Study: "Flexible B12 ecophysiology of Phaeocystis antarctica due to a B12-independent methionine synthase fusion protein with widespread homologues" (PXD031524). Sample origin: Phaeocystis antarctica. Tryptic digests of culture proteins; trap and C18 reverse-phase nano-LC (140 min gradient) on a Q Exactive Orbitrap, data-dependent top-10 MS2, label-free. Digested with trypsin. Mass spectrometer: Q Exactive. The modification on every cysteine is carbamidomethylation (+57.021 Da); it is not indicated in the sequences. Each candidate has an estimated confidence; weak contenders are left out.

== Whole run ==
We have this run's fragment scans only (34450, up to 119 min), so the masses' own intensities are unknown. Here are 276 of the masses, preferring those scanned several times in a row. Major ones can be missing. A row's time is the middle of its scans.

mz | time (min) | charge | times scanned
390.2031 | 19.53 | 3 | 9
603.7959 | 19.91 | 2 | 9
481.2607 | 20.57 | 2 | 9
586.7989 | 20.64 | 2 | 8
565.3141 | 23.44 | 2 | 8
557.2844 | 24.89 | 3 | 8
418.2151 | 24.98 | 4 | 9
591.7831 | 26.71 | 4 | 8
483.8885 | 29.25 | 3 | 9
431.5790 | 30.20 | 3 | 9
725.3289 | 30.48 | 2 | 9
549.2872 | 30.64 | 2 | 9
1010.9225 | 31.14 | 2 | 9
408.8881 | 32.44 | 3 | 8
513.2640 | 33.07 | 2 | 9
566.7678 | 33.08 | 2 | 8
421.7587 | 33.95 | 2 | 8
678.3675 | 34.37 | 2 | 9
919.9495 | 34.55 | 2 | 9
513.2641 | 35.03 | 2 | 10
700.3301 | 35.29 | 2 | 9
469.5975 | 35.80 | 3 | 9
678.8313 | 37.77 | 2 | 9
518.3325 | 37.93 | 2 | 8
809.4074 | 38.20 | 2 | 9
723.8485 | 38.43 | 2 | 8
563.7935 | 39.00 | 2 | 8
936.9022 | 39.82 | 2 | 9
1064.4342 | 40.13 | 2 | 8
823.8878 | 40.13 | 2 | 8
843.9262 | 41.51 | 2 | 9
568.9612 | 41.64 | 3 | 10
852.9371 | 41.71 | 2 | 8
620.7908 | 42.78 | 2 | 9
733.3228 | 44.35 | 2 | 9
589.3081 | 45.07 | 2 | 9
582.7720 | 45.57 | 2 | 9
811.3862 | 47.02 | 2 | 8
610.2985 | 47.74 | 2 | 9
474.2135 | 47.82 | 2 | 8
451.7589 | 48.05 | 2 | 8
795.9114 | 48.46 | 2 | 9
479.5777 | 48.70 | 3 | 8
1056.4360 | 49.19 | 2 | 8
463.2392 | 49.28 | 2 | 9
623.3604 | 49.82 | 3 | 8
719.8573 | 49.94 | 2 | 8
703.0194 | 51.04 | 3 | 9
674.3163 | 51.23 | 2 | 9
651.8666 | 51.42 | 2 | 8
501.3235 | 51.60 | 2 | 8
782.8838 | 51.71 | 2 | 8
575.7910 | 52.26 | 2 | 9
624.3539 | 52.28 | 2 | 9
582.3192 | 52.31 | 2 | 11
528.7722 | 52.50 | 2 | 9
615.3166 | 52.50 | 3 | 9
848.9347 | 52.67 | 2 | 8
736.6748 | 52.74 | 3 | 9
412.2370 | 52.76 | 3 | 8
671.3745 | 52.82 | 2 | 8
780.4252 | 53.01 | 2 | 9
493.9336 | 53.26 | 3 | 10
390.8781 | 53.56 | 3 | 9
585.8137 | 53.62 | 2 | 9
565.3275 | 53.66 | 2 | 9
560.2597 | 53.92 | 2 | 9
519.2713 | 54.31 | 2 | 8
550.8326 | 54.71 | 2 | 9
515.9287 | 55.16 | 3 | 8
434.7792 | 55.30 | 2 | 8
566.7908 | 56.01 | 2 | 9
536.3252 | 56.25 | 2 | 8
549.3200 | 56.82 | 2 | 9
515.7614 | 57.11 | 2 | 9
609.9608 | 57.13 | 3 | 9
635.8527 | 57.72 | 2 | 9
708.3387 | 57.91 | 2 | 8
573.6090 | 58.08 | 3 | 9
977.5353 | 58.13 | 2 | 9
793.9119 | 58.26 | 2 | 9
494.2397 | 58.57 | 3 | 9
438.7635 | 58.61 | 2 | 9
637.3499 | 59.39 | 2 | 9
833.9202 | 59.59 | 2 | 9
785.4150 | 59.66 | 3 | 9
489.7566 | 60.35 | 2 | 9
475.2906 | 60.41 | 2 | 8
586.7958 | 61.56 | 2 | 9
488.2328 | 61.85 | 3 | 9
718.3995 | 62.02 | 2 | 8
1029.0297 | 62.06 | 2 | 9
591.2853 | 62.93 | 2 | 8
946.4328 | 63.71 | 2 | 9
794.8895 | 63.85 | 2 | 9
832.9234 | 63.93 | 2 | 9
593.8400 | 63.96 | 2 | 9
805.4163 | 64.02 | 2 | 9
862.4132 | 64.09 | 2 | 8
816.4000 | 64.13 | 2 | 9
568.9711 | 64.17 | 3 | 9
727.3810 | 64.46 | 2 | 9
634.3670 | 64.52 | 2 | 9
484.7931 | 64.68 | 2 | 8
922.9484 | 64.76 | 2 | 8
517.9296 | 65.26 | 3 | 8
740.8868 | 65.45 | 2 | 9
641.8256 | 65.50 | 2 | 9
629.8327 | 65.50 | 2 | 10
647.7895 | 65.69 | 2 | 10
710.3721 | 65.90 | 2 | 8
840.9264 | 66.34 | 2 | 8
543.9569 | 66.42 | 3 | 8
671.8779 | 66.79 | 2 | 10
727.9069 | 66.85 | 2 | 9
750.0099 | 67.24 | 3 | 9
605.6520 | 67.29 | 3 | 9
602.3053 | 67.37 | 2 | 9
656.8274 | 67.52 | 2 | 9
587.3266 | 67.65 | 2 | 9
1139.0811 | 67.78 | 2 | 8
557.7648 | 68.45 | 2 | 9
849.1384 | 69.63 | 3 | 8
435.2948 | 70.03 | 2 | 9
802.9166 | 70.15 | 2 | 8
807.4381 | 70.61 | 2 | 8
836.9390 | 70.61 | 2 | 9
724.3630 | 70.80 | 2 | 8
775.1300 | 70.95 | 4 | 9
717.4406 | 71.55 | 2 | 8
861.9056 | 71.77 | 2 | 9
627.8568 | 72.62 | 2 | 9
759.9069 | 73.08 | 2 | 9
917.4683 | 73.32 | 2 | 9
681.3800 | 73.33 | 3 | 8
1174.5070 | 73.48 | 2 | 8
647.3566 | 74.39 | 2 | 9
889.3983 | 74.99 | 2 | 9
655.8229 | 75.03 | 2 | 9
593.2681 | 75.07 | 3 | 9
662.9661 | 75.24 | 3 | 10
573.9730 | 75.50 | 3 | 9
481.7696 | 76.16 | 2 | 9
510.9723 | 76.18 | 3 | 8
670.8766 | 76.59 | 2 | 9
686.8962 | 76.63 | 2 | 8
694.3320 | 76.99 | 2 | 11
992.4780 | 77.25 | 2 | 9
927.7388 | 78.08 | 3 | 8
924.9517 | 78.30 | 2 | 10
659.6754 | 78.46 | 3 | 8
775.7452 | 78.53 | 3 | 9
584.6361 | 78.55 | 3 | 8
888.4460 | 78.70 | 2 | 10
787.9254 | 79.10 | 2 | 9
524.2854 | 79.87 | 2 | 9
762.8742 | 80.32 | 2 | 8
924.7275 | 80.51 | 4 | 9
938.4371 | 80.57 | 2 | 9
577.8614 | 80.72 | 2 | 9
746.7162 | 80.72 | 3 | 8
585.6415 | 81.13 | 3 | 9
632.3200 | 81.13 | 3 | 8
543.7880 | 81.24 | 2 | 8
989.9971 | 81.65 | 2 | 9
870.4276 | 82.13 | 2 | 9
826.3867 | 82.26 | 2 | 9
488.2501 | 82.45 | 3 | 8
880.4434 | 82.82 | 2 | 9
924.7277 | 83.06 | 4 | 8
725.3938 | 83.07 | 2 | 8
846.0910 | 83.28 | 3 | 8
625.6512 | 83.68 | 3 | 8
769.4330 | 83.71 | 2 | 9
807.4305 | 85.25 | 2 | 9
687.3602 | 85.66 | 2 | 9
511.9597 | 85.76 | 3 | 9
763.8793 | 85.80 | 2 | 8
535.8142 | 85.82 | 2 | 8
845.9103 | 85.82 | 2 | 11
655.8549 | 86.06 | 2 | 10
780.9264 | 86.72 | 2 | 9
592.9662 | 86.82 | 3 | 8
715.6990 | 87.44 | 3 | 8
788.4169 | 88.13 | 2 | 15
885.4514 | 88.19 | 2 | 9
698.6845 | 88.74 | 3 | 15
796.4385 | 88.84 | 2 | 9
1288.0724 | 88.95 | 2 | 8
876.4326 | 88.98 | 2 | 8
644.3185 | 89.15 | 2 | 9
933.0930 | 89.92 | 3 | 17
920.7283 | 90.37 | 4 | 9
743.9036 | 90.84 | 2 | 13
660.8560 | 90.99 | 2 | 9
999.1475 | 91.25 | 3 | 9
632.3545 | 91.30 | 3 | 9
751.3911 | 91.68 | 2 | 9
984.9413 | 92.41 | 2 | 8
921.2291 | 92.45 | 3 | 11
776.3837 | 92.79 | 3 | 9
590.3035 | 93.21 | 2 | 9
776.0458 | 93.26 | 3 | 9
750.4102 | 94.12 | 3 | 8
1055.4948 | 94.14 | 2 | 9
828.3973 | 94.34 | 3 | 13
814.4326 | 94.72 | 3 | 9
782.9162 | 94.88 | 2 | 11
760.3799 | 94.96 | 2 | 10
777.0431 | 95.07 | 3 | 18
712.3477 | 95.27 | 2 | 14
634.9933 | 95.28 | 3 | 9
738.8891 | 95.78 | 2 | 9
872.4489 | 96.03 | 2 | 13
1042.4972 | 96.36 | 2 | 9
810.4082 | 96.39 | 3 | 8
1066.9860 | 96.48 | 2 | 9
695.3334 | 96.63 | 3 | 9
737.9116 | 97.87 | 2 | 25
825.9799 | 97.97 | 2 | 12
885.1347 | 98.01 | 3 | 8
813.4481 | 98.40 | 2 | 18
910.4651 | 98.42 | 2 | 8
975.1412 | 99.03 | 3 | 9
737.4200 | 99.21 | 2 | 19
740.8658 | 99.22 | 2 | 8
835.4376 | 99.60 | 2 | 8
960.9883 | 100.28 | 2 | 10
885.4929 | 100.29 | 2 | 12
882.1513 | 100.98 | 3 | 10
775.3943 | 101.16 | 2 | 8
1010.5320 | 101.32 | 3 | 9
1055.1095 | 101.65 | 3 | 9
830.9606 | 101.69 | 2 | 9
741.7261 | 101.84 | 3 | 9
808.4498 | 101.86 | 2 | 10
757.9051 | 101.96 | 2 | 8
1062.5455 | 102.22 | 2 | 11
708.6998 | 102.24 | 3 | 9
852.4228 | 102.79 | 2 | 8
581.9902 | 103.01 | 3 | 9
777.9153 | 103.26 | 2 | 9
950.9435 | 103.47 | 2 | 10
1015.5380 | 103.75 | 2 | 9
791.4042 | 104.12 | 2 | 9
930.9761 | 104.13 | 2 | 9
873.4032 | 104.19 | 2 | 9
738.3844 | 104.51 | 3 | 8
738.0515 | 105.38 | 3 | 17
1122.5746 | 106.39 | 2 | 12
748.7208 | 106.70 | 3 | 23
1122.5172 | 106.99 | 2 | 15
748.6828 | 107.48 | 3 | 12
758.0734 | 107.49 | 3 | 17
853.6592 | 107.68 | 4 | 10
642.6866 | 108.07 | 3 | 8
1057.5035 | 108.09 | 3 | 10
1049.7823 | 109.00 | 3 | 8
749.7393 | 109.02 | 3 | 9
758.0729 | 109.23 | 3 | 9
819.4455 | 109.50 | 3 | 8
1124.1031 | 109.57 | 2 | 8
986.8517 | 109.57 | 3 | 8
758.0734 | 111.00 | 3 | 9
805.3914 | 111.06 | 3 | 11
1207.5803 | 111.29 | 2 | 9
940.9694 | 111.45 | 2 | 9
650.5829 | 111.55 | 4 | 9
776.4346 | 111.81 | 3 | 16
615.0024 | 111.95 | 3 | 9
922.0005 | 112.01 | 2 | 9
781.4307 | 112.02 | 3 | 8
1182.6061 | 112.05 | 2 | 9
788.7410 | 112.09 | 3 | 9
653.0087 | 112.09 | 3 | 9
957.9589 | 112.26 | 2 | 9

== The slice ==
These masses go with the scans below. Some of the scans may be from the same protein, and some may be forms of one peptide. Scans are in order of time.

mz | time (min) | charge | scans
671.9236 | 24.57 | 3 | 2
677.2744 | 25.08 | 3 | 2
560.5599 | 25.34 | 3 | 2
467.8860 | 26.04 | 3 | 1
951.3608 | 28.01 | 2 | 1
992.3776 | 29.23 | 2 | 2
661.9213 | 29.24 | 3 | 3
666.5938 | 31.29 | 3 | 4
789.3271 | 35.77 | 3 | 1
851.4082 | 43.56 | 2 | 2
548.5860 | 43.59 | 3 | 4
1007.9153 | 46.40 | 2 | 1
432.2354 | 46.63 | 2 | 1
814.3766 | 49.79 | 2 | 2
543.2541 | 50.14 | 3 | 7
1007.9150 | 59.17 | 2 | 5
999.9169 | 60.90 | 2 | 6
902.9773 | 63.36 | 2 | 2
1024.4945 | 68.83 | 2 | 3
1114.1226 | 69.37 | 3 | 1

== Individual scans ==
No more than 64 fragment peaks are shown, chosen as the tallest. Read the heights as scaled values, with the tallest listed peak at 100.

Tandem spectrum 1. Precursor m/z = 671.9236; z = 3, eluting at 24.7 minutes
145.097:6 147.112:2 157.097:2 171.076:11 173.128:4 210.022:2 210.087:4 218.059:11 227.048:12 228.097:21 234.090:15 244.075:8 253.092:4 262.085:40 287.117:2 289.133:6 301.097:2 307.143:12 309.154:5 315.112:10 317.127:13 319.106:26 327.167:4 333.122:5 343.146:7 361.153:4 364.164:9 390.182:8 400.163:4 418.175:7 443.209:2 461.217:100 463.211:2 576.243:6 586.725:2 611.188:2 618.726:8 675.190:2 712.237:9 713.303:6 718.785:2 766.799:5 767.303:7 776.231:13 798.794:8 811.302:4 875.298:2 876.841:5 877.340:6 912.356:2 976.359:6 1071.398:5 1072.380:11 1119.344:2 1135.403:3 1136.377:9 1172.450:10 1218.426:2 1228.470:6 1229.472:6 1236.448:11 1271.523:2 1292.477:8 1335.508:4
Interpreted peaks: {"147.11": "y1 +K", "307.14": "y2 +C", "364.16": "y3 +G", "461.22": "y4 +P", "576.24": "y5 +D", "713.30": "y6 +H", "1135.40": "y9 +CM(+15.99)D", "1236.45": "y10 +T", "618.73": "y10++", "1335.51": "y11 +V", "718.79": "y12++ +T", "798.79": "y13++ +C", "876.84": "y15++ +GV", "262.09": "b2 +TC", "319.11": "b3 +G", "418.18": "b4 +V", "289.13": "y2-H2O", "443.21": "y4-H2O", "811.30": "y7-NH3", "1071.40": "y9-CH4SO", "1172.45": "y10-CH4SO", "1218.43": "y10-H2O", "586.73": "y10-CH4SO++", "766.80": "y13-CH4SO++", "244.08": "b2-H2O", "301.10": "b3-H2O", "400.16": "b4-H2O", "234.09": "a2", "390.18": "a4", "157.10": "int. GV", "218.06": "int. CG", "253.09": "int. DH", "315.11": "int. PGC", "317.13": "int. CGV", "343.15": "int. VCT-H2O", "361.15": "int. VCT", "767.30": "y13-CH4SO++ isotope", "877.34": "y15++ isotope"}
Call: TCGVCTVTCM(+15.99)DHDPGCK (0.99)

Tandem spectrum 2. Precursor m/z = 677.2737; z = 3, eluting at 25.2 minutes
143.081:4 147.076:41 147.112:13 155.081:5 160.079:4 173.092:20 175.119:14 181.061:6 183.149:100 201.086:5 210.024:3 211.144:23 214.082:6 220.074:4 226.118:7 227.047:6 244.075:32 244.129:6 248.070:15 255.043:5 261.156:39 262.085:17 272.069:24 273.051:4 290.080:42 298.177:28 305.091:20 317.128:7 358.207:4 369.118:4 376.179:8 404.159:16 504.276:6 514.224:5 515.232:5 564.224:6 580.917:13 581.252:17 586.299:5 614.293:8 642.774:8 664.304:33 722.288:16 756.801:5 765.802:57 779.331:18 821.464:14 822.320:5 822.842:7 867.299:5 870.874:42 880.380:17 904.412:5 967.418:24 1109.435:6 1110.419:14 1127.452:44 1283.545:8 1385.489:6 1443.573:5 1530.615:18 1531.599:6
Interpreted peaks: {"147.11": "y1 +K", "261.16": "y2 +N", "376.18": "y3 +D", "504.28": "y4 +K", "664.30": "y5 +C", "779.33": "y6 +D", "880.38": "y7 +T", "967.42": "y8 +S", "1127.45": "y9 +C", "564.22": "y9++", "1283.55": "y11 +GV", "1443.57": "y12 +C", "722.29": "y12++", "1530.62": "y13 +S", "765.80": "y13++", "870.87": "y15++ +PI", "580.92": "y15+++", "290.08": "b2 +EC", "244.13": "y2-NH3", "1109.44": "y9-H2O", "1110.42": "y9-NH3", "756.80": "y13-H2O++", "272.07": "b2-H2O", "369.12": "b3-H2O", "262.09": "a2", "183.15": "int. PI-CO", "211.14": "int. PI", "220.07": "int. SC-CO", "248.07": "int. SC", "298.18": "int. PIS", "305.09": "int. SCG", "317.13": "int. CGV", "404.16": "int. DCK", "515.23": "int. PISCG", "614.29": "int. PISCGV", "581.25": "y15+++ isotope"}
Call: ECPISCGVCSTDCKDNK (0.99)

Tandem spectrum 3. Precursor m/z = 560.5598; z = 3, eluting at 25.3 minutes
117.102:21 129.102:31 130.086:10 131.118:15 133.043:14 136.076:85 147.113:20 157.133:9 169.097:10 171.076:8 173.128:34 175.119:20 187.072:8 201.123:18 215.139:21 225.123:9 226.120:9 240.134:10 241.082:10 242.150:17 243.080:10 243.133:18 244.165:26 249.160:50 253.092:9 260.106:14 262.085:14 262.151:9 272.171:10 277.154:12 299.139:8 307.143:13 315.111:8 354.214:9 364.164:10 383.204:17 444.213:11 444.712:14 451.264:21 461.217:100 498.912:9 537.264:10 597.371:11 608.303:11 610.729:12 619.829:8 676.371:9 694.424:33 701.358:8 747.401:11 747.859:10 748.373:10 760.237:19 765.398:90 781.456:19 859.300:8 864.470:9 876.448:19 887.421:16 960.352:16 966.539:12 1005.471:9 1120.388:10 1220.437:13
Relative to scan 1, this peptide measures about 334.09 Da lighter. Recurring here: that scan's y1, y2, y3 and y4.
Interpreted peaks: {"147.11": "y1 +K", "307.14": "y2 +C", "364.16": "y3 +G", "461.22": "y4 +P", "1220.44": "y10", "610.73": "y10++", "260.11": "b2 +VC", "129.10": "y1-H2O", "130.09": "y1-NH3", "133.04": "immonium C(cam)"}
Call: VCTVTCMDHDPGCK (0.90)

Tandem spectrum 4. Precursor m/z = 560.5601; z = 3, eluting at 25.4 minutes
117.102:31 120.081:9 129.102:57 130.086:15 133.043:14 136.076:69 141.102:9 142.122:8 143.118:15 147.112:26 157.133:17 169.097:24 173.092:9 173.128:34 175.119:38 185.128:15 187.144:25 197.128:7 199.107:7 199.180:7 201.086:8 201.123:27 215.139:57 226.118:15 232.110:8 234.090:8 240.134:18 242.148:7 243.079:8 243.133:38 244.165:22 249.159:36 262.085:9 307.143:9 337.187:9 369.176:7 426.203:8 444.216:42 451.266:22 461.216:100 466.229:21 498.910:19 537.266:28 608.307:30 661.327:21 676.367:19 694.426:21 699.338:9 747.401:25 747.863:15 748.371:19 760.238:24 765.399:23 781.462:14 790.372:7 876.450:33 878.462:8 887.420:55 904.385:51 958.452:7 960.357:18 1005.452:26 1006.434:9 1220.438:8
Same precursor as scan 3 and at about the same time. Shared peaks include scan 3's y1, y2, y4 and y10.
Interpreted peaks: {"147.11": "y1 +K", "307.14": "y2 +C", "461.22": "y4 +PG", "1220.44": "y10", "129.10": "y1-H2O", "130.09": "y1-NH3", "232.11": "a2", "133.04": "immonium C(cam)"}
Call: VCTVTCMDHDPGCK (0.70)

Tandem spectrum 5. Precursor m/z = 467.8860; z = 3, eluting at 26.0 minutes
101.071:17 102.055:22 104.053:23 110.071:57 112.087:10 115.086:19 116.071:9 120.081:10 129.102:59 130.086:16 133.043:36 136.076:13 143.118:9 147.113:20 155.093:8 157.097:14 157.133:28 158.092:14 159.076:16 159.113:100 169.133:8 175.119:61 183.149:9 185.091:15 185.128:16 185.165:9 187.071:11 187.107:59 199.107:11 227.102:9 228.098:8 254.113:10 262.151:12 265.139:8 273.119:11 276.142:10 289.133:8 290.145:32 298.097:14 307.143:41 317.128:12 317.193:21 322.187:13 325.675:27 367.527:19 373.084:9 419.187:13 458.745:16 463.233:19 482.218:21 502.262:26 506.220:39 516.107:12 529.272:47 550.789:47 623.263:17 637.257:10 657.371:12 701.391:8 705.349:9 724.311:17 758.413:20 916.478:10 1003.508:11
Interpreted peaks: {"147.11": "y1 +K", "307.14": "y2 +C", "463.23": "y4 +GV", "623.26": "y5 +C", "724.31": "y6 +T", "185.13": "b2 +AL", "322.19": "b3 +H", "482.22": "b4 +C", "129.10": "y1-H2O", "130.09": "y1-NH3", "289.13": "y2-H2O", "157.13": "a2", "317.13": "int. CGV", "110.07": "immonium H", "133.04": "immonium C(cam)"}
Call: ALHCPVTCGVCK (0.99)

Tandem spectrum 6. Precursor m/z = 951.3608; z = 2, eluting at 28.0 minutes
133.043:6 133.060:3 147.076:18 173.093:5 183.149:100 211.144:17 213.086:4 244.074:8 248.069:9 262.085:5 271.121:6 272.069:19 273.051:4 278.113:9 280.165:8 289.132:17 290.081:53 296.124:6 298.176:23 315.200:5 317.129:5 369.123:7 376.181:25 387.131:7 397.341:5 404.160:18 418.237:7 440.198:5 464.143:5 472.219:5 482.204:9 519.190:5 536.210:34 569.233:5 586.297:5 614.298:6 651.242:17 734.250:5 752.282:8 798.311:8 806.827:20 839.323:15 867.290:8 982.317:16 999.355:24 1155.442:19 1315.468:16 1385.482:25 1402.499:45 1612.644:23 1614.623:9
Compared with scan 2, this peptide measures about 128.09 Da lighter. The peaks in common include that scan's b2. Moved by the same mass: that scan's y2 to 133.06 (y1 here), y4 to 376.18 (y3 here), y5 to 536.21 (y4 here), y6 to 651.24 (y5 here), y7 to 752.28 (y6 here).
Interpreted peaks: {"133.06": "y1 +N", "376.18": "y3 +KD", "536.21": "y4 +C", "651.24": "y5 +D", "752.28": "y6 +T", "839.32": "y7 +S", "999.36": "y8 +C", "1155.44": "y10 +GV", "1315.47": "y11 +C", "1402.50": "y12 +S", "1612.64": "y14 +PI", "806.83": "y14++", "290.08": "b2 +EC", "387.13": "b3 +P", "519.19": "y4-NH3", "982.32": "y8-NH3", "1385.48": "y12-NH3", "798.31": "y14-NH3++", "272.07": "b2-H2O", "369.12": "b3-H2O", "482.20": "b4-H2O", "569.23": "b5-H2O", "262.09": "a2", "183.15": "int. PI-CO", "211.14": "int. PI", "248.07": "int. SC", "280.17": "int. PIS-H2O", "289.13": "int. CK", "298.18": "int. PIS", "317.13": "int. CGV", "404.16": "int. DCK", "464.14": "int. CSTD", "614.30": "int. PISCGV", "133.04": "immonium C(cam)"}
Call: ECPISCGVCSTDCKDN (0.99)

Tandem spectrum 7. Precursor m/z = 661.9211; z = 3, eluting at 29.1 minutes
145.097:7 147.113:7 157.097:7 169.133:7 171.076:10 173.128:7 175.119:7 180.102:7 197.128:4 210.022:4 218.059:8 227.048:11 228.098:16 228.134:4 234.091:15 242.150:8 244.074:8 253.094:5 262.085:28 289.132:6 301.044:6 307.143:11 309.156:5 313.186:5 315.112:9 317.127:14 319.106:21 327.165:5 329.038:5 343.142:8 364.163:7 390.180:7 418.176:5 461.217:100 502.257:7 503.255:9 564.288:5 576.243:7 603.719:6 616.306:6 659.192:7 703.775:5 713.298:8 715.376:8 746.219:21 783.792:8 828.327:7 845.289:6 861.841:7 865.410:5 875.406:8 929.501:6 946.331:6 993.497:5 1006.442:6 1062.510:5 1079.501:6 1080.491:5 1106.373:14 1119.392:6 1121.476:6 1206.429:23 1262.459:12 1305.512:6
Interpreted peaks: {"147.11": "y1 +K", "307.14": "y2 +C", "364.16": "y3 +G", "461.22": "y4 +P", "576.24": "y5 +D", "713.30": "y6 +H", "828.33": "y7 +D", "1119.39": "y9 +CM", "1206.43": "y10 +S", "603.72": "y10++", "703.78": "y12++ +TV", "783.79": "y13++ +C", "861.84": "y15++ +GV", "262.09": "b2 +TC", "319.11": "b3 +G", "418.18": "b4 +V", "289.13": "y2-H2O", "244.07": "b2-H2O", "234.09": "a2", "390.18": "a4", "157.10": "int. GV", "218.06": "int. CG", "253.09": "int. DH", "315.11": "int. PGC", "317.13": "int. CGV"}
Call: TCGVCTVSCMDHDPGCK (0.99)

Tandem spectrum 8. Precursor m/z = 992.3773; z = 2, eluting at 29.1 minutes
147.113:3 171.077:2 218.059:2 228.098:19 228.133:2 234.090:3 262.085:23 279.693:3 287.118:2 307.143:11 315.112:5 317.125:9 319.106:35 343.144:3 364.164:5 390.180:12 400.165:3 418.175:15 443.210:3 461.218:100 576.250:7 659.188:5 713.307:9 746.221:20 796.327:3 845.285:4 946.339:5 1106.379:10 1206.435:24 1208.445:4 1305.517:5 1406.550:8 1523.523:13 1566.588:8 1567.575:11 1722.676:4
Same neutral mass as scan 7, in a different charge state and at about the same time. Shared peaks include scan 7's b4, y1, y2, y3, y4, y5, y6 and y10.
Interpreted peaks: {"147.11": "y1 +K", "307.14": "y2 +C", "364.16": "y3 +G", "461.22": "y4 +P", "576.25": "y5 +D", "713.31": "y6 +H", "1206.44": "y10", "1406.55": "y12 +TV", "1566.59": "y13 +C", "1722.68": "y15 +GV", "262.09": "b2 +TC", "319.11": "b3 +G", "418.18": "b4 +V", "1523.52": "b13", "443.21": "y4-H2O", "400.17": "b4-H2O", "234.09": "a2", "390.18": "a4", "218.06": "int. CG", "315.11": "int. PGC", "317.13": "int. CGV"}
Call: TCGVCTVSCMDHDPGCK (0.99)

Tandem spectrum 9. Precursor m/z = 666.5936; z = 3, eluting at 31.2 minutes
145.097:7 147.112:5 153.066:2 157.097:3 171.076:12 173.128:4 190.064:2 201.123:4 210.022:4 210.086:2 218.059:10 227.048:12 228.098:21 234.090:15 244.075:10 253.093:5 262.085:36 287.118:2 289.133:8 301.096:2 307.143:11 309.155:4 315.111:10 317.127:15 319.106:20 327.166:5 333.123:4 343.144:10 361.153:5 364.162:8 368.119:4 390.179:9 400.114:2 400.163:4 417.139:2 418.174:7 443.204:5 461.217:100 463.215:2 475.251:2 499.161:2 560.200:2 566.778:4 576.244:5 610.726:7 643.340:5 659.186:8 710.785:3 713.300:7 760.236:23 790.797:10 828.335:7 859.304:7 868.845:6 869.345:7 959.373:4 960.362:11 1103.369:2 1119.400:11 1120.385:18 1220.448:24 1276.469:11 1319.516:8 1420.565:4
Compared with scan 1, this peptide measures about 15.99 Da lighter. The peaks in common include that scan's b3, b4, y1, y2, y3, y4, y5 and y6. Moved by the same mass, divided by the ion's charge: scan 1's y9 to 1119.40, y10 to 1220.45, y10++ to 610.73, y11 to 1319.52, y12++ to 710.79.
Interpreted peaks: {"147.11": "y1 +K", "307.14": "y2 +C", "364.16": "y3 +G", "461.22": "y4 +P", "576.24": "y5 +D", "713.30": "y6 +H", "828.34": "y7 +D", "959.37": "y8 +M", "1119.40": "y9 +C", "560.20": "y9++", "1220.45": "y10 +T", "610.73": "y10++", "1319.52": "y11 +V", "1420.57": "y12 +T", "710.79": "y12++", "790.80": "y13++ +C", "868.85": "y15++ +GV", "262.09": "b2 +TC", "319.11": "b3 +G", "418.17": "b4 +V", "289.13": "y2-H2O", "443.20": "y4-H2O", "244.08": "b2-H2O", "301.10": "b3-H2O", "400.16": "b4-H2O", "234.09": "a2", "390.18": "a4", "157.10": "int. GV", "173.13": "int. TV-CO", "190.06": "int. CG-CO", "201.12": "int. TV", "218.06": "int. CG", "253.09": "int. DH", "315.11": "int. PGC", "317.13": "int. CGV", "343.14": "int. VCT-H2O", "361.15": "int. VCT", "368.12": "int. DHD", "499.16": "int. MDHD", "869.35": "y15++ isotope"}
Call: TCGVCTVTCMDHDPGCK (0.99)

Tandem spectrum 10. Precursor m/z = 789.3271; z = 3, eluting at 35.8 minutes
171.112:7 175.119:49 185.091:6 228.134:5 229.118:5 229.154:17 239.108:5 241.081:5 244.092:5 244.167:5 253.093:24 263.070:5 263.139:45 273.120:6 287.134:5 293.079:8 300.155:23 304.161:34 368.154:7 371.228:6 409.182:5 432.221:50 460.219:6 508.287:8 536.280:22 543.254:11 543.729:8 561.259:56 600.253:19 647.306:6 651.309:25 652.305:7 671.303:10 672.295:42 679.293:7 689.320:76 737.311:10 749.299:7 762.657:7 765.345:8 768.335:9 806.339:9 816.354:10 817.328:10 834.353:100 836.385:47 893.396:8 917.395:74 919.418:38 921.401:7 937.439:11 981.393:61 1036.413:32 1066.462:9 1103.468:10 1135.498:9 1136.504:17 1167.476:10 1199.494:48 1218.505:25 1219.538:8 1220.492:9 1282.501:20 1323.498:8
Interpreted peaks: {"175.12": "y1 +R", "304.16": "y2 +E", "432.22": "y3 +Q", "561.26": "y4 +E", "689.32": "y5 +Q", "981.39": "y7 +M(+31.99)E", "1167.48": "y8 +W", "1282.50": "y9 +D", "171.11": "b2 +IG", "300.16": "b3 +E", "536.28": "b5 +VH", "651.31": "b6 +D", "765.35": "b8 +GG", "836.39": "b9 +A", "937.44": "b10 +T", "1199.49": "b12 +M(+15.99)D", "600.25": "b12++", "287.13": "y2-NH3", "543.25": "y4-H2O", "671.30": "y5-H2O", "672.30": "y5-NH3", "919.42": "b10-H2O", "460.22": "b10-H2O++", "1066.46": "b11-H2O", "1135.50": "b12-CH4SO", "508.29": "a5", "229.12": "int. EV", "253.09": "int. HD", "263.07": "int. M(+15.99)D", "293.08": "int. M(+31.99)E", "409.18": "int. VHDG"}
Call: IGEVHDGGATM(+15.99)DWM(+31.99)EQEQER (0.85)

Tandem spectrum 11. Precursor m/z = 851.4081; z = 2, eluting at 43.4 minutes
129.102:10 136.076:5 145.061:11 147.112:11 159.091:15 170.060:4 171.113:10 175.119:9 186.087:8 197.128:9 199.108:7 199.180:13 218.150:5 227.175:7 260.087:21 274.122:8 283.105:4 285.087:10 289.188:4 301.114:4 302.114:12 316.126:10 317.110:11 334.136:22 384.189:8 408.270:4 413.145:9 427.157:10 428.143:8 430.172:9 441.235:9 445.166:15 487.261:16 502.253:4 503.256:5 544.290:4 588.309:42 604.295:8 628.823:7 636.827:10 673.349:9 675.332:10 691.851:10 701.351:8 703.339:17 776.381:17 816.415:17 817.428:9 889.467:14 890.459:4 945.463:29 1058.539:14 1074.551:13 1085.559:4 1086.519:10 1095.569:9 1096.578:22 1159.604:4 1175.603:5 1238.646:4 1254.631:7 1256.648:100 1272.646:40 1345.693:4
Interpreted peaks: {"147.11": "y1 +K", "218.15": "y2 +A", "289.19": "y3 +A", "604.30": "y6 +ADE", "675.33": "y7 +A", "776.38": "y8 +T", "889.47": "y9 +L", "1074.55": "y11 +GQ", "1175.60": "y12 +T", "1272.65": "y13 +P", "636.83": "y13++", "302.11": "b2 +WD", "430.17": "b3 +Q", "129.10": "y1-H2O", "1254.63": "y13-H2O", "691.85": "y14-H2O++", "413.15": "b3-NH3", "274.12": "a2", "384.19": "int. QPTG", "159.09": "immonium W"}
Call: WDQPTGQLTAADEAAK (0.99)
Likely interfering peptide: SGDGQPTLEIDTPTGGR (2+, m/z 850.91): b2 145.06, y1 175.12, b3 260.09, b4 317.11, b5 445.17, y5 487.26, y6 588.31, y7 703.34, y9 945.46, y11 1159.60, y12 1256.65

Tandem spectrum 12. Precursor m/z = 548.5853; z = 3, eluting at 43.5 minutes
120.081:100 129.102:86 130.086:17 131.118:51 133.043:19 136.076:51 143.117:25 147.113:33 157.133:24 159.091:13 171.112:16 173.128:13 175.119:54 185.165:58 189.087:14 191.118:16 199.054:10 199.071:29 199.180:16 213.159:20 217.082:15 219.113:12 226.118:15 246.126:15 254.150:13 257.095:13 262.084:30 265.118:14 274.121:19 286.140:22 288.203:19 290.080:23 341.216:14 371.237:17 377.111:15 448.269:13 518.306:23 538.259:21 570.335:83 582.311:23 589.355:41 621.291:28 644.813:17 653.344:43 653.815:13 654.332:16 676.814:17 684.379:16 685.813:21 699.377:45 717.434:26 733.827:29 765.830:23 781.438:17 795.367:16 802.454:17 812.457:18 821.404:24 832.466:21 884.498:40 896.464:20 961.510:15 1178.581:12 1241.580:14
Interpreted peaks: {"175.12": "y1 +R", "288.20": "y2 +L", "582.31": "y4 +FM(+15.99)", "653.34": "y5 +A", "781.44": "y6 +K", "896.46": "y7 +D", "1241.58": "y10 +SEE", "621.29": "y10++", "685.81": "y11++ +E", "765.83": "y12++ +C", "274.12": "b2 +LC", "371.24": "y3-CH4SO", "518.31": "y4-CH4SO", "832.47": "y7-CH4SO", "961.51": "y8-CH4SO", "653.82": "y11-CH4SO++", "676.81": "y11-H2O++", "733.83": "y12-CH4SO++", "246.13": "a2", "377.11": "int. CES", "120.08": "immonium F", "133.04": "immonium C(cam)"}
Call: LCESEEDKAFM(+15.99)LR (0.99)

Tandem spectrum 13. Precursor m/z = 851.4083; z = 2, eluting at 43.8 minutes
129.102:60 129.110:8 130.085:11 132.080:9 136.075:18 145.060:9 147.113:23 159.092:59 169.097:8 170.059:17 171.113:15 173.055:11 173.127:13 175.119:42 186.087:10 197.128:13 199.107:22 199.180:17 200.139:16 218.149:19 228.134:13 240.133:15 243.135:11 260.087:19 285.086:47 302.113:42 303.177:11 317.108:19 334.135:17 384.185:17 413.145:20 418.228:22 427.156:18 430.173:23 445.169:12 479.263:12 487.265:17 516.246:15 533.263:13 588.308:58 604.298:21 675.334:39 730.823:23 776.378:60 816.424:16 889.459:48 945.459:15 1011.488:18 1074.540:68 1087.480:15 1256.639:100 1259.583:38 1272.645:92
Same precursor as scan 11 and at about the same time. The peaks in common include scan 11's y1, y2, y6, y7, y8, y9, y11 and y13.
Interpreted peaks: {"147.11": "y1 +K", "218.15": "y2 +A", "418.23": "y4 +EA", "533.26": "y5 +D", "604.30": "y6 +A", "675.33": "y7 +A", "776.38": "y8 +T", "889.46": "y9 +L", "1074.54": "y11 +GQ", "588.31": "y12++ +T", "1272.65": "y13 +P", "302.11": "b2 +WD", "430.17": "b3 +Q", "129.10": "y1-H2O", "130.09": "y1-NH3", "200.14": "y2-H2O", "413.15": "b3-NH3", "171.11": "int. PT-CO", "186.09": "int. GQ", "199.11": "int. PT", "384.19": "int. QPTG", "159.09": "immonium W"}
Call: WDQPTGQLTAADEAAK (0.99)

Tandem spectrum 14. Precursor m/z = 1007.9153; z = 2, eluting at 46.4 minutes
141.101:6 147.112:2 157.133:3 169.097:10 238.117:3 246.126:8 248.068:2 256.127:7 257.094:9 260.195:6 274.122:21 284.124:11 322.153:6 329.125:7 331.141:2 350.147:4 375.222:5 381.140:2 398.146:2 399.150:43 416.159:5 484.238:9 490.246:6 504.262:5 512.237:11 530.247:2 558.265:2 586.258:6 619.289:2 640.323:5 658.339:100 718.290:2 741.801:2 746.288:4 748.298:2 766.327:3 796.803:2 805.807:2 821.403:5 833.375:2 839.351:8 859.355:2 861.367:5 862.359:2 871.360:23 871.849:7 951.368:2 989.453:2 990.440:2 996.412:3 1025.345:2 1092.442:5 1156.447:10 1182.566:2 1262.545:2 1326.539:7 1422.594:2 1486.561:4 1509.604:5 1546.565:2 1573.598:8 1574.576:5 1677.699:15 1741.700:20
Interpreted peaks: {"504.26": "y4", "619.29": "y5 +D", "766.33": "y6 +M(+15.99)", "996.41": "y8 +TE", "1156.45": "y9 +C", "1326.54": "y11 +GI", "1486.56": "y12 +C", "1573.60": "y13 +S", "1741.70": "y15 +PA", "871.36": "y15++", "951.37": "y16++ +C", "274.12": "b2 +IC", "746.29": "b7", "1092.44": "y9-CH4SO", "1262.55": "y11-CH4SO", "1509.60": "y13-CH4SO", "1677.70": "y15-CH4SO", "839.35": "y15-CH4SO++", "862.36": "y15-H2O++", "246.13": "a2", "238.12": "int. PAS-H2O", "256.13": "int. PAS", "329.13": "int. CPA", "331.14": "int. CGI", "416.16": "int. CPAS", "586.26": "int. PASCGI"}
Call: ICPASCGICTEM(+15.99)DKDEL (0.99)

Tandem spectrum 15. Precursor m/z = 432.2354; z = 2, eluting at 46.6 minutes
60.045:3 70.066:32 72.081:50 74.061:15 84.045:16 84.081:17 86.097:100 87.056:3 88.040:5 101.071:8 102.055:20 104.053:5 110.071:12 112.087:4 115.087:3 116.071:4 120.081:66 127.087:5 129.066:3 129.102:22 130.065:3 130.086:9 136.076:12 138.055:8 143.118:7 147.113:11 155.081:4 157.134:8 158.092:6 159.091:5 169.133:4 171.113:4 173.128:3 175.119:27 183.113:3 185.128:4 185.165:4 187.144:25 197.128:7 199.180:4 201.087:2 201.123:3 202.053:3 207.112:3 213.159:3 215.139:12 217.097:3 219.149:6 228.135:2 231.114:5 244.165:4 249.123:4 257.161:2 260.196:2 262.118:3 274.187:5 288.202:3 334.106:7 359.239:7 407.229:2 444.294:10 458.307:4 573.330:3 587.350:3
Interpreted peaks: {"175.12": "y1 +R", "288.20": "y2 +L", "359.24": "y3 +A", "458.31": "y4 +V", "587.35": "y5 +E", "158.09": "y1-NH3", "102.06": "a1", "249.12": "a2", "143.12": "int. VA-CO", "157.13": "int. AL-CO", "171.11": "int. VA", "185.13": "int. AL", "72.08": "immonium V", "84.05": "immonium E-H2O", "86.10": "immonium L/I", "112.09": "immonium R-NH3", "120.08": "immonium F"}
Call: EFEVALR (0.80)

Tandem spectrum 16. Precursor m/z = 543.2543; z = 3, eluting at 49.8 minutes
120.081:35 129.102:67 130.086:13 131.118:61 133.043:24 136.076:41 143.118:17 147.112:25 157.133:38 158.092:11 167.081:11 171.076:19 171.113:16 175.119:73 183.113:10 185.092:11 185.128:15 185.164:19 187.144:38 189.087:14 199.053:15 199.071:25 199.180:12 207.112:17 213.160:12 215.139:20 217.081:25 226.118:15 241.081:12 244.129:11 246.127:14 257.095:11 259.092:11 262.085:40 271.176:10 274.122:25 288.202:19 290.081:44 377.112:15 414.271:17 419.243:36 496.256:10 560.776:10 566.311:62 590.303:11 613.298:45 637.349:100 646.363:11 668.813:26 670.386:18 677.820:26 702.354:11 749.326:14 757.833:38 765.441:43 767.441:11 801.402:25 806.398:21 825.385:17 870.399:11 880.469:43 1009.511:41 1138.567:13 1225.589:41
Against scan 12, this peptide measures about 15.99 Da lighter. The peaks in common include scan 12's b2, y1 and y2. Shifted by that mass: that scan's y4 to 566.31, y5 to 637.35, y6 to 765.44, y7 to 880.47, y10 to 1225.59.
Interpreted peaks: {"175.12": "y1 +R", "288.20": "y2 +L", "419.24": "y3 +M", "566.31": "y4 +F", "637.35": "y5 +A", "765.44": "y6 +K", "880.47": "y7 +D", "1009.51": "y8 +E", "1225.59": "y10 +SE", "613.30": "y10++", "677.82": "y11++ +E", "757.83": "y12++ +C", "274.12": "b2 +LC", "158.09": "y1-NH3", "271.18": "y2-NH3", "496.26": "y8-H2O++", "560.78": "y9-H2O++", "668.81": "y11-H2O++", "749.33": "y12-NH3++", "246.13": "a2", "189.09": "int. ES-CO", "199.07": "int. ES-H2O", "217.08": "int. ES", "241.08": "int. EE-H2O", "244.13": "int. DK", "259.09": "int. EE", "262.09": "int. CE-CO", "290.08": "int. CE", "377.11": "int. CES", "120.08": "immonium F", "133.04": "immonium C(cam)"}
Call: LCESEEDKAFMLR (0.99)

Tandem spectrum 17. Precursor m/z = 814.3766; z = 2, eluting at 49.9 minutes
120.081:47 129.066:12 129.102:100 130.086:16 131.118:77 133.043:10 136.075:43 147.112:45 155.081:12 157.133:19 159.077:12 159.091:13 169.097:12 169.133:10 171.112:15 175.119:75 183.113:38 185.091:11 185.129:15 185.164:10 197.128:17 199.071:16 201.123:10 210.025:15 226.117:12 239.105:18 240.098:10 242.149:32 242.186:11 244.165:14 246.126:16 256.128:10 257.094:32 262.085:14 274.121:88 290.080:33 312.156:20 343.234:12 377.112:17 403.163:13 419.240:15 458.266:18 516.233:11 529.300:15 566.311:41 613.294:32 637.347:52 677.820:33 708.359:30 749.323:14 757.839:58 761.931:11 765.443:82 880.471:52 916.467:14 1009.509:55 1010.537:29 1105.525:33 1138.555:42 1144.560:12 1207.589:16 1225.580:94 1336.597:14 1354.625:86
The same neutral mass as scan 16, at another charge and at about the same time. The peaks in common include that scan's y5, y6, y7, y8, y10, y10++, y11++ and y12++.
Interpreted peaks: {"175.12": "y1 +R", "419.24": "y3 +ML", "566.31": "y4 +F", "637.35": "y5 +A", "765.44": "y6 +K", "880.47": "y7 +D", "1009.51": "y8 +E", "1138.56": "y9 +E", "1225.58": "y10 +S", "613.29": "y10++", "1354.63": "y11 +E", "677.82": "y11++", "757.84": "y12++ +C", "274.12": "b2 +LC", "403.16": "b3 +E", "1207.59": "y10-H2O", "749.32": "y12-NH3++", "246.13": "a2", "262.09": "int. CE-CO", "290.08": "int. CE", "377.11": "int. CES", "120.08": "immonium F", "133.04": "immonium C(cam)"}
Call: LCESEEDKAFMLR (0.99)

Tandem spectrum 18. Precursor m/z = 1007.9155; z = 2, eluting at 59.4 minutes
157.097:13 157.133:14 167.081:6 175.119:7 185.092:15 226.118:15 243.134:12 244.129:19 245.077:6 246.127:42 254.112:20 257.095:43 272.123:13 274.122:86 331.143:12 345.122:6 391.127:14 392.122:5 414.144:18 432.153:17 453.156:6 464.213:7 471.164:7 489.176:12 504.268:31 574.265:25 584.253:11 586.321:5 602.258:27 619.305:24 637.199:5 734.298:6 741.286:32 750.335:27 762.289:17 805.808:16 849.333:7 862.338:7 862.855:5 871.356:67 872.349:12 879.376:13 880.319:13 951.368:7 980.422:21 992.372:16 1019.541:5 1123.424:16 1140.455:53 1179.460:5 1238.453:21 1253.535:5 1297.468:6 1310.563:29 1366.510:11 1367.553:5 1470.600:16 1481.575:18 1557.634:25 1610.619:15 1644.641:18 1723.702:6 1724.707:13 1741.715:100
Interpreted peaks: {"504.27": "y4", "619.31": "y5 +D", "750.34": "y6 +M", "879.38": "y7 +E", "980.42": "y8 +T", "1140.46": "y9 +C", "1253.54": "y10 +I", "1310.56": "y11 +G", "1470.60": "y12 +C", "1557.63": "y13 +S", "1644.64": "y14 +S", "1741.72": "y15 +P", "871.36": "y15++", "951.37": "y16++ +C", "274.12": "b2 +IC", "762.29": "b7", "243.13": "y2-H2O", "602.26": "y5-NH3", "862.34": "y7-NH3", "1123.42": "y9-NH3", "1723.70": "y15-H2O", "1724.71": "y15-NH3", "862.86": "y15-NH3++", "246.13": "a2", "734.30": "a7", "157.10": "int. PS-CO", "167.08": "int. PS-H2O", "185.09": "int. PS", "244.13": "int. DK", "245.08": "int. DE", "254.11": "int. PSS-H2O", "272.12": "int. PSS", "331.14": "int. CGI", "345.12": "int. CPS", "391.13": "int. CTE", "392.12": "int. SSCG", "432.15": "int. CPSS", "489.18": "int. PSSCG"}
Call: ICPSSCGICTEMDKDEL (0.99)

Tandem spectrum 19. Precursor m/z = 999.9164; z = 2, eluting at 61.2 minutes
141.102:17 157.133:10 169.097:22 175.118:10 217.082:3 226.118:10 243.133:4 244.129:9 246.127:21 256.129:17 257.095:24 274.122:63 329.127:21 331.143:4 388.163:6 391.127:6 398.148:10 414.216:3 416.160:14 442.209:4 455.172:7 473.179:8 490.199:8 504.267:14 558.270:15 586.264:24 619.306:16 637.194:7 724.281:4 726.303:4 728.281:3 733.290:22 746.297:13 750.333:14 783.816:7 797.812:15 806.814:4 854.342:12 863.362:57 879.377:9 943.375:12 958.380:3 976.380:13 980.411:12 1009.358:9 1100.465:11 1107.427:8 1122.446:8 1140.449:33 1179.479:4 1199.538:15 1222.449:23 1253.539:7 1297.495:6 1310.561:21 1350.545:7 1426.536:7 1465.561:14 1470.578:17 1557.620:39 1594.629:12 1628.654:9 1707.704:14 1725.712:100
Compared with scan 14, this peptide measures about 16.00 Da lighter. The peaks in common include that scan's b2, b7 and y4. Moved by the same mass: scan 14's y6 to 750.33, y9 to 1140.45, y11 to 1310.56, y12 to 1470.58, y13 to 1557.62.
Interpreted peaks: {"504.27": "y4", "750.33": "y6 +MD", "879.38": "y7 +E", "1140.45": "y9 +CT", "1253.54": "y10 +I", "1310.56": "y11 +G", "1470.58": "y12 +C", "1557.62": "y13 +S", "1628.65": "y14 +A", "1725.71": "y15 +P", "863.36": "y15++", "943.38": "y16++ +C", "274.12": "b2 +IC", "442.21": "b4 +PA", "746.30": "b7 +SCG", "243.13": "y2-H2O", "1122.45": "y9-H2O", "1707.70": "y15-H2O", "728.28": "b7-H2O", "246.13": "a2", "414.22": "a4", "141.10": "int. PA-CO", "169.10": "int. PA", "244.13": "int. DK", "256.13": "int. PAS", "329.13": "int. CPA", "331.14": "int. CGI", "391.13": "int. CTE", "416.16": "int. CPAS", "473.18": "int. PASCG", "490.20": "int. MDKD", "586.26": "int. PASCGI"}
Call: ICPASCGICTEMDKDEL (0.99)

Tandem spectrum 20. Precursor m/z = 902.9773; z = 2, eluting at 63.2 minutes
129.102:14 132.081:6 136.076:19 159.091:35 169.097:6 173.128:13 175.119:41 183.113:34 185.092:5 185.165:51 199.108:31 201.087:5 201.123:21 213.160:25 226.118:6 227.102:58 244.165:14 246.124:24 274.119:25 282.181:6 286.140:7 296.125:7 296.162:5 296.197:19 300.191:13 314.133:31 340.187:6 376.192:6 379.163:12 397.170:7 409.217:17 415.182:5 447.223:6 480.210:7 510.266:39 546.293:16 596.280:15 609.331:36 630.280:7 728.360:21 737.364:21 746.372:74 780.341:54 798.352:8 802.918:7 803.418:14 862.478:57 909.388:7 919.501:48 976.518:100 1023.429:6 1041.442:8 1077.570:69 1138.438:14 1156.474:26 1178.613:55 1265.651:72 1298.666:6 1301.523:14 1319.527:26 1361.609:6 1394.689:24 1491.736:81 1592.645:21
Interpreted peaks: {"175.12": "y1 +R", "409.22": "y3 +SF", "510.27": "y4 +T", "609.33": "y5 +V", "862.48": "y8 +PGV", "919.50": "y9 +G", "1394.69": "y14", "1491.74": "y15 +P", "746.37": "y15++", "802.92": "y16++ +L", "201.12": "b2 +VT", "737.36": "y15-H2O++", "183.11": "b2-H2O", "296.20": "b3-H2O", "1178.61": "b13-H2O", "173.13": "a2", "282.18": "int. VVT-H2O", "300.19": "int. VVT"}
Call: VTLPGSTMVGPGVVTSFR (0.90)

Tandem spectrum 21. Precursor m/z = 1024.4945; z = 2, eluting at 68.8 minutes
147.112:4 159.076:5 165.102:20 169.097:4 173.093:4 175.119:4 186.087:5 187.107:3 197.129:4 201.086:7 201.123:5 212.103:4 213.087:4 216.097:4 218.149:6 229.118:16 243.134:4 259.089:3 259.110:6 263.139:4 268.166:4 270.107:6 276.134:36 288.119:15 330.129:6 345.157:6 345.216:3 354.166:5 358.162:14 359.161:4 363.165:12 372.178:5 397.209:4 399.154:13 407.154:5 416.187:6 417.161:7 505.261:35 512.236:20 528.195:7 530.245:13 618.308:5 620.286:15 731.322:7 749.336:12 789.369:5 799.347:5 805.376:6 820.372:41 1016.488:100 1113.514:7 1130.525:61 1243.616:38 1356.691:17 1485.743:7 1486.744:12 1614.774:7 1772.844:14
Interpreted peaks: {"147.11": "y1 +K", "218.15": "y2 +A", "505.26": "y5 +GTE", "620.29": "y6 +D", "749.34": "y7 +E", "820.37": "y8 +A", "1016.49": "y10 +PV", "1130.53": "y11 +N", "1243.62": "y12 +L", "1356.69": "y13 +L", "1485.74": "y14 +E", "1614.77": "y15 +E", "1772.84": "y17 +SA", "276.13": "b2 +FQ", "363.17": "b3 +S", "805.38": "b7", "201.12": "y2-NH3", "731.32": "y7-H2O", "1113.51": "y11-NH3", "259.11": "b2-NH3", "345.16": "b3-H2O", "416.19": "b4-H2O", "159.08": "int. SA", "173.09": "int. AE-CO", "197.13": "int. PV", "201.09": "int. AE", "212.10": "int. NP", "216.10": "int. QS", "243.13": "int. EL", "268.17": "int. PVA", "270.11": "int. SAE-H2O", "288.12": "int. SAE", "330.13": "int. AEE", "354.17": "int. EEL-H2O", "372.18": "int. EEL", "397.21": "int. PVAE", "417.16": "int. SAEE", "512.24": "int. PVAED", "1486.74": "y14 isotope"}
Call: FQSAEELLNPVAEDGTEAK (0.99)

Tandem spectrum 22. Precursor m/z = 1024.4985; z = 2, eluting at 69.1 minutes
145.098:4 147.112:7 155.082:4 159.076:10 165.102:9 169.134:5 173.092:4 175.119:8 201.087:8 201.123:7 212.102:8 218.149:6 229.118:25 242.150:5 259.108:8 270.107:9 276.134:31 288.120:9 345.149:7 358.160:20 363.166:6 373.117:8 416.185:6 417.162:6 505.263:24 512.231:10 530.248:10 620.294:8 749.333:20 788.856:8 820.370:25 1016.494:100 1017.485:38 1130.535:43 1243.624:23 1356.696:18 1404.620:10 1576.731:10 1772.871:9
The same precursor as scan 21 and at about the same time. The peaks in common include that scan's y6, y7, y8, y10, y11, y12, y13 and y17.
Interpreted peaks: {"147.11": "y1 +K", "218.15": "y2 +A", "505.26": "y5 +GTE", "620.29": "y6 +D", "749.33": "y7 +E", "820.37": "y8 +A", "1016.49": "y10 +PV", "1130.54": "y11 +N", "1243.62": "y12 +L", "1356.70": "y13 +L", "1772.87": "y17", "276.13": "b2 +FQ", "363.17": "b3 +S", "201.12": "y2-NH3", "259.11": "b2-NH3", "345.15": "b3-H2O", "416.19": "b4-H2O", "159.08": "int. SA", "173.09": "int. AE-CO", "201.09": "int. AE", "212.10": "int. NP", "270.11": "int. SAE-H2O", "288.12": "int. SAE", "417.16": "int. SAEE"}
Call: FQSAEELLNPVAEDGTEAK (0.99)

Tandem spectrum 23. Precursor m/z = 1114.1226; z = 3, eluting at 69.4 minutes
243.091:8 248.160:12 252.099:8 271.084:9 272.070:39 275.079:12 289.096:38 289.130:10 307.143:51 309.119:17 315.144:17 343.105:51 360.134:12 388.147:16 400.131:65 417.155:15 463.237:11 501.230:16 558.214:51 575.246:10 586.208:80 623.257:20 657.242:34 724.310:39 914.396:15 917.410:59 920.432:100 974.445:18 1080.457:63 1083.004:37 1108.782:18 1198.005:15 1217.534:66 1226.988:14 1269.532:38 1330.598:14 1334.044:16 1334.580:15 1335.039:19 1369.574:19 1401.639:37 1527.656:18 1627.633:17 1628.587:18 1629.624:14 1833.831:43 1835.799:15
Relative to scan 5, this peptide measures about 1938.71 Da heavier. The peaks in common include scan 5's y2, y4, y5 and y6.
Interpreted peaks: {"307.14": "y2 +CK", "463.24": "y4 +GV", "623.26": "y5 +C", "724.31": "y6 +T", "920.43": "y8 +PV", "1080.46": "y9 +C", "1217.53": "y10 +H", "1330.60": "y11 +L", "1401.64": "y12 +A", "1833.83": "y16", "917.41": "y16++", "974.45": "y17++ +N", "1269.53": "y23++", "1334.04": "y24++ +E", "1369.57": "y25++ +A", "289.10": "b2 +QC", "360.13": "b3 +A", "417.16": "b4 +G", "289.13": "y2-H2O", "271.08": "b2-H2O", "272.07": "b2-NH3", "343.11": "b3-NH3", "400.13": "b4-NH3", "586.21": "b5-NH3", "657.24": "b6-NH3", "275.08": "int. CN", "315.14": "int. AGW"}
Call: QCAGWAESGGCNDNPGFMALHCPVTCGVCK (0.99)

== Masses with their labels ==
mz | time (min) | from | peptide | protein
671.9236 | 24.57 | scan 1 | TCGVCTVTCM(+15.99)DHDPGCK | ShKT domain-containing protein (A0A7S0HHT1)
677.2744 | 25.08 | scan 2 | ECPISCGVCSTDCKDNK | ShKT domain-containing protein (A0A7S0HHT1)
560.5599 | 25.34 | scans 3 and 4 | VCTVTCMDHDPGCK | ShKT domain-containing protein (A0A7S0HHT1)
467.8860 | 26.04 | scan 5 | ALHCPVTCGVCK | ShKT domain-containing protein (A0A7S0HHT1)
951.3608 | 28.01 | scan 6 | ECPISCGVCSTDCKDN | ShKT domain-containing protein (A0A7S0HHT1)
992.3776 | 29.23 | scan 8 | TCGVCTVSCMDHDPGCK | a variant or close relative of ShKT domain-containing protein (A0A7S0HHT1)
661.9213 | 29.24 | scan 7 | TCGVCTVSCMDHDPGCK | a variant or close relative of ShKT domain-containing protein (A0A7S0HHT1)
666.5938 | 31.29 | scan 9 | TCGVCTVTCMDHDPGCK | ShKT domain-containing protein (A0A7S0HHT1)
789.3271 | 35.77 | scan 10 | IGEVHDGGATM(+15.99)DWM(+31.99)EQEQER | Tr-type G domain-containing protein (A0A7S0E1V7)
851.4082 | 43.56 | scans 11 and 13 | WDQPTGQLTAADEAAK | Uncharacterized protein (A0A7S0EXL1)
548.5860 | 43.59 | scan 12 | LCESEEDKAFM(+15.99)LR | ShKT domain-containing protein (A0A7S0HHT1)
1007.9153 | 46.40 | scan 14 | ICPASCGICTEM(+15.99)DKDEL | ShKT domain-containing protein (A0A7S0HHT1)
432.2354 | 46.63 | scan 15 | EFEVALR (uncertain) | PSP proline-rich domain-containing protein (A0A7S0F4P0), if the peptide is right
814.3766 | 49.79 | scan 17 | LCESEEDKAFMLR | ShKT domain-containing protein (A0A7S0HHT1)
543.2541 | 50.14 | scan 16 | LCESEEDKAFMLR | ShKT domain-containing protein (A0A7S0HHT1)
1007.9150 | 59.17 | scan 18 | ICPSSCGICTEMDKDEL | a variant or close relative of ShKT domain-containing protein (A0A7S0HHT1)
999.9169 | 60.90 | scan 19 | ICPASCGICTEMDKDEL | ShKT domain-containing protein (A0A7S0HHT1)
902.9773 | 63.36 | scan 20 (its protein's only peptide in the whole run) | VTLPGSTMVGPGVVTSFR | Uncharacterized protein (A0A7S0F3H7) (rests on one peptide)
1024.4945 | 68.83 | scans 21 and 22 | FQSAEELLNPVAEDGTEAK | PSP proline-rich domain-containing protein (A0A7S0F4P0)
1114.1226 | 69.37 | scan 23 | QCAGWAESGGCNDNPGFMALHCPVTCGVCK | a variant or close relative of ShKT domain-containing protein (A0A7S0HHT1)

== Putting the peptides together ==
- Scans 1, 2, 3, 5, 6, 7, 8, 9, 12, 14, 16, 17, 18, 19 and 23: 10 peptides of ShKT domain-containing protein (PANT1444_LOCUS7742, A0A7S0HHT1) or of its close relatives. Scan 4 may belong here too.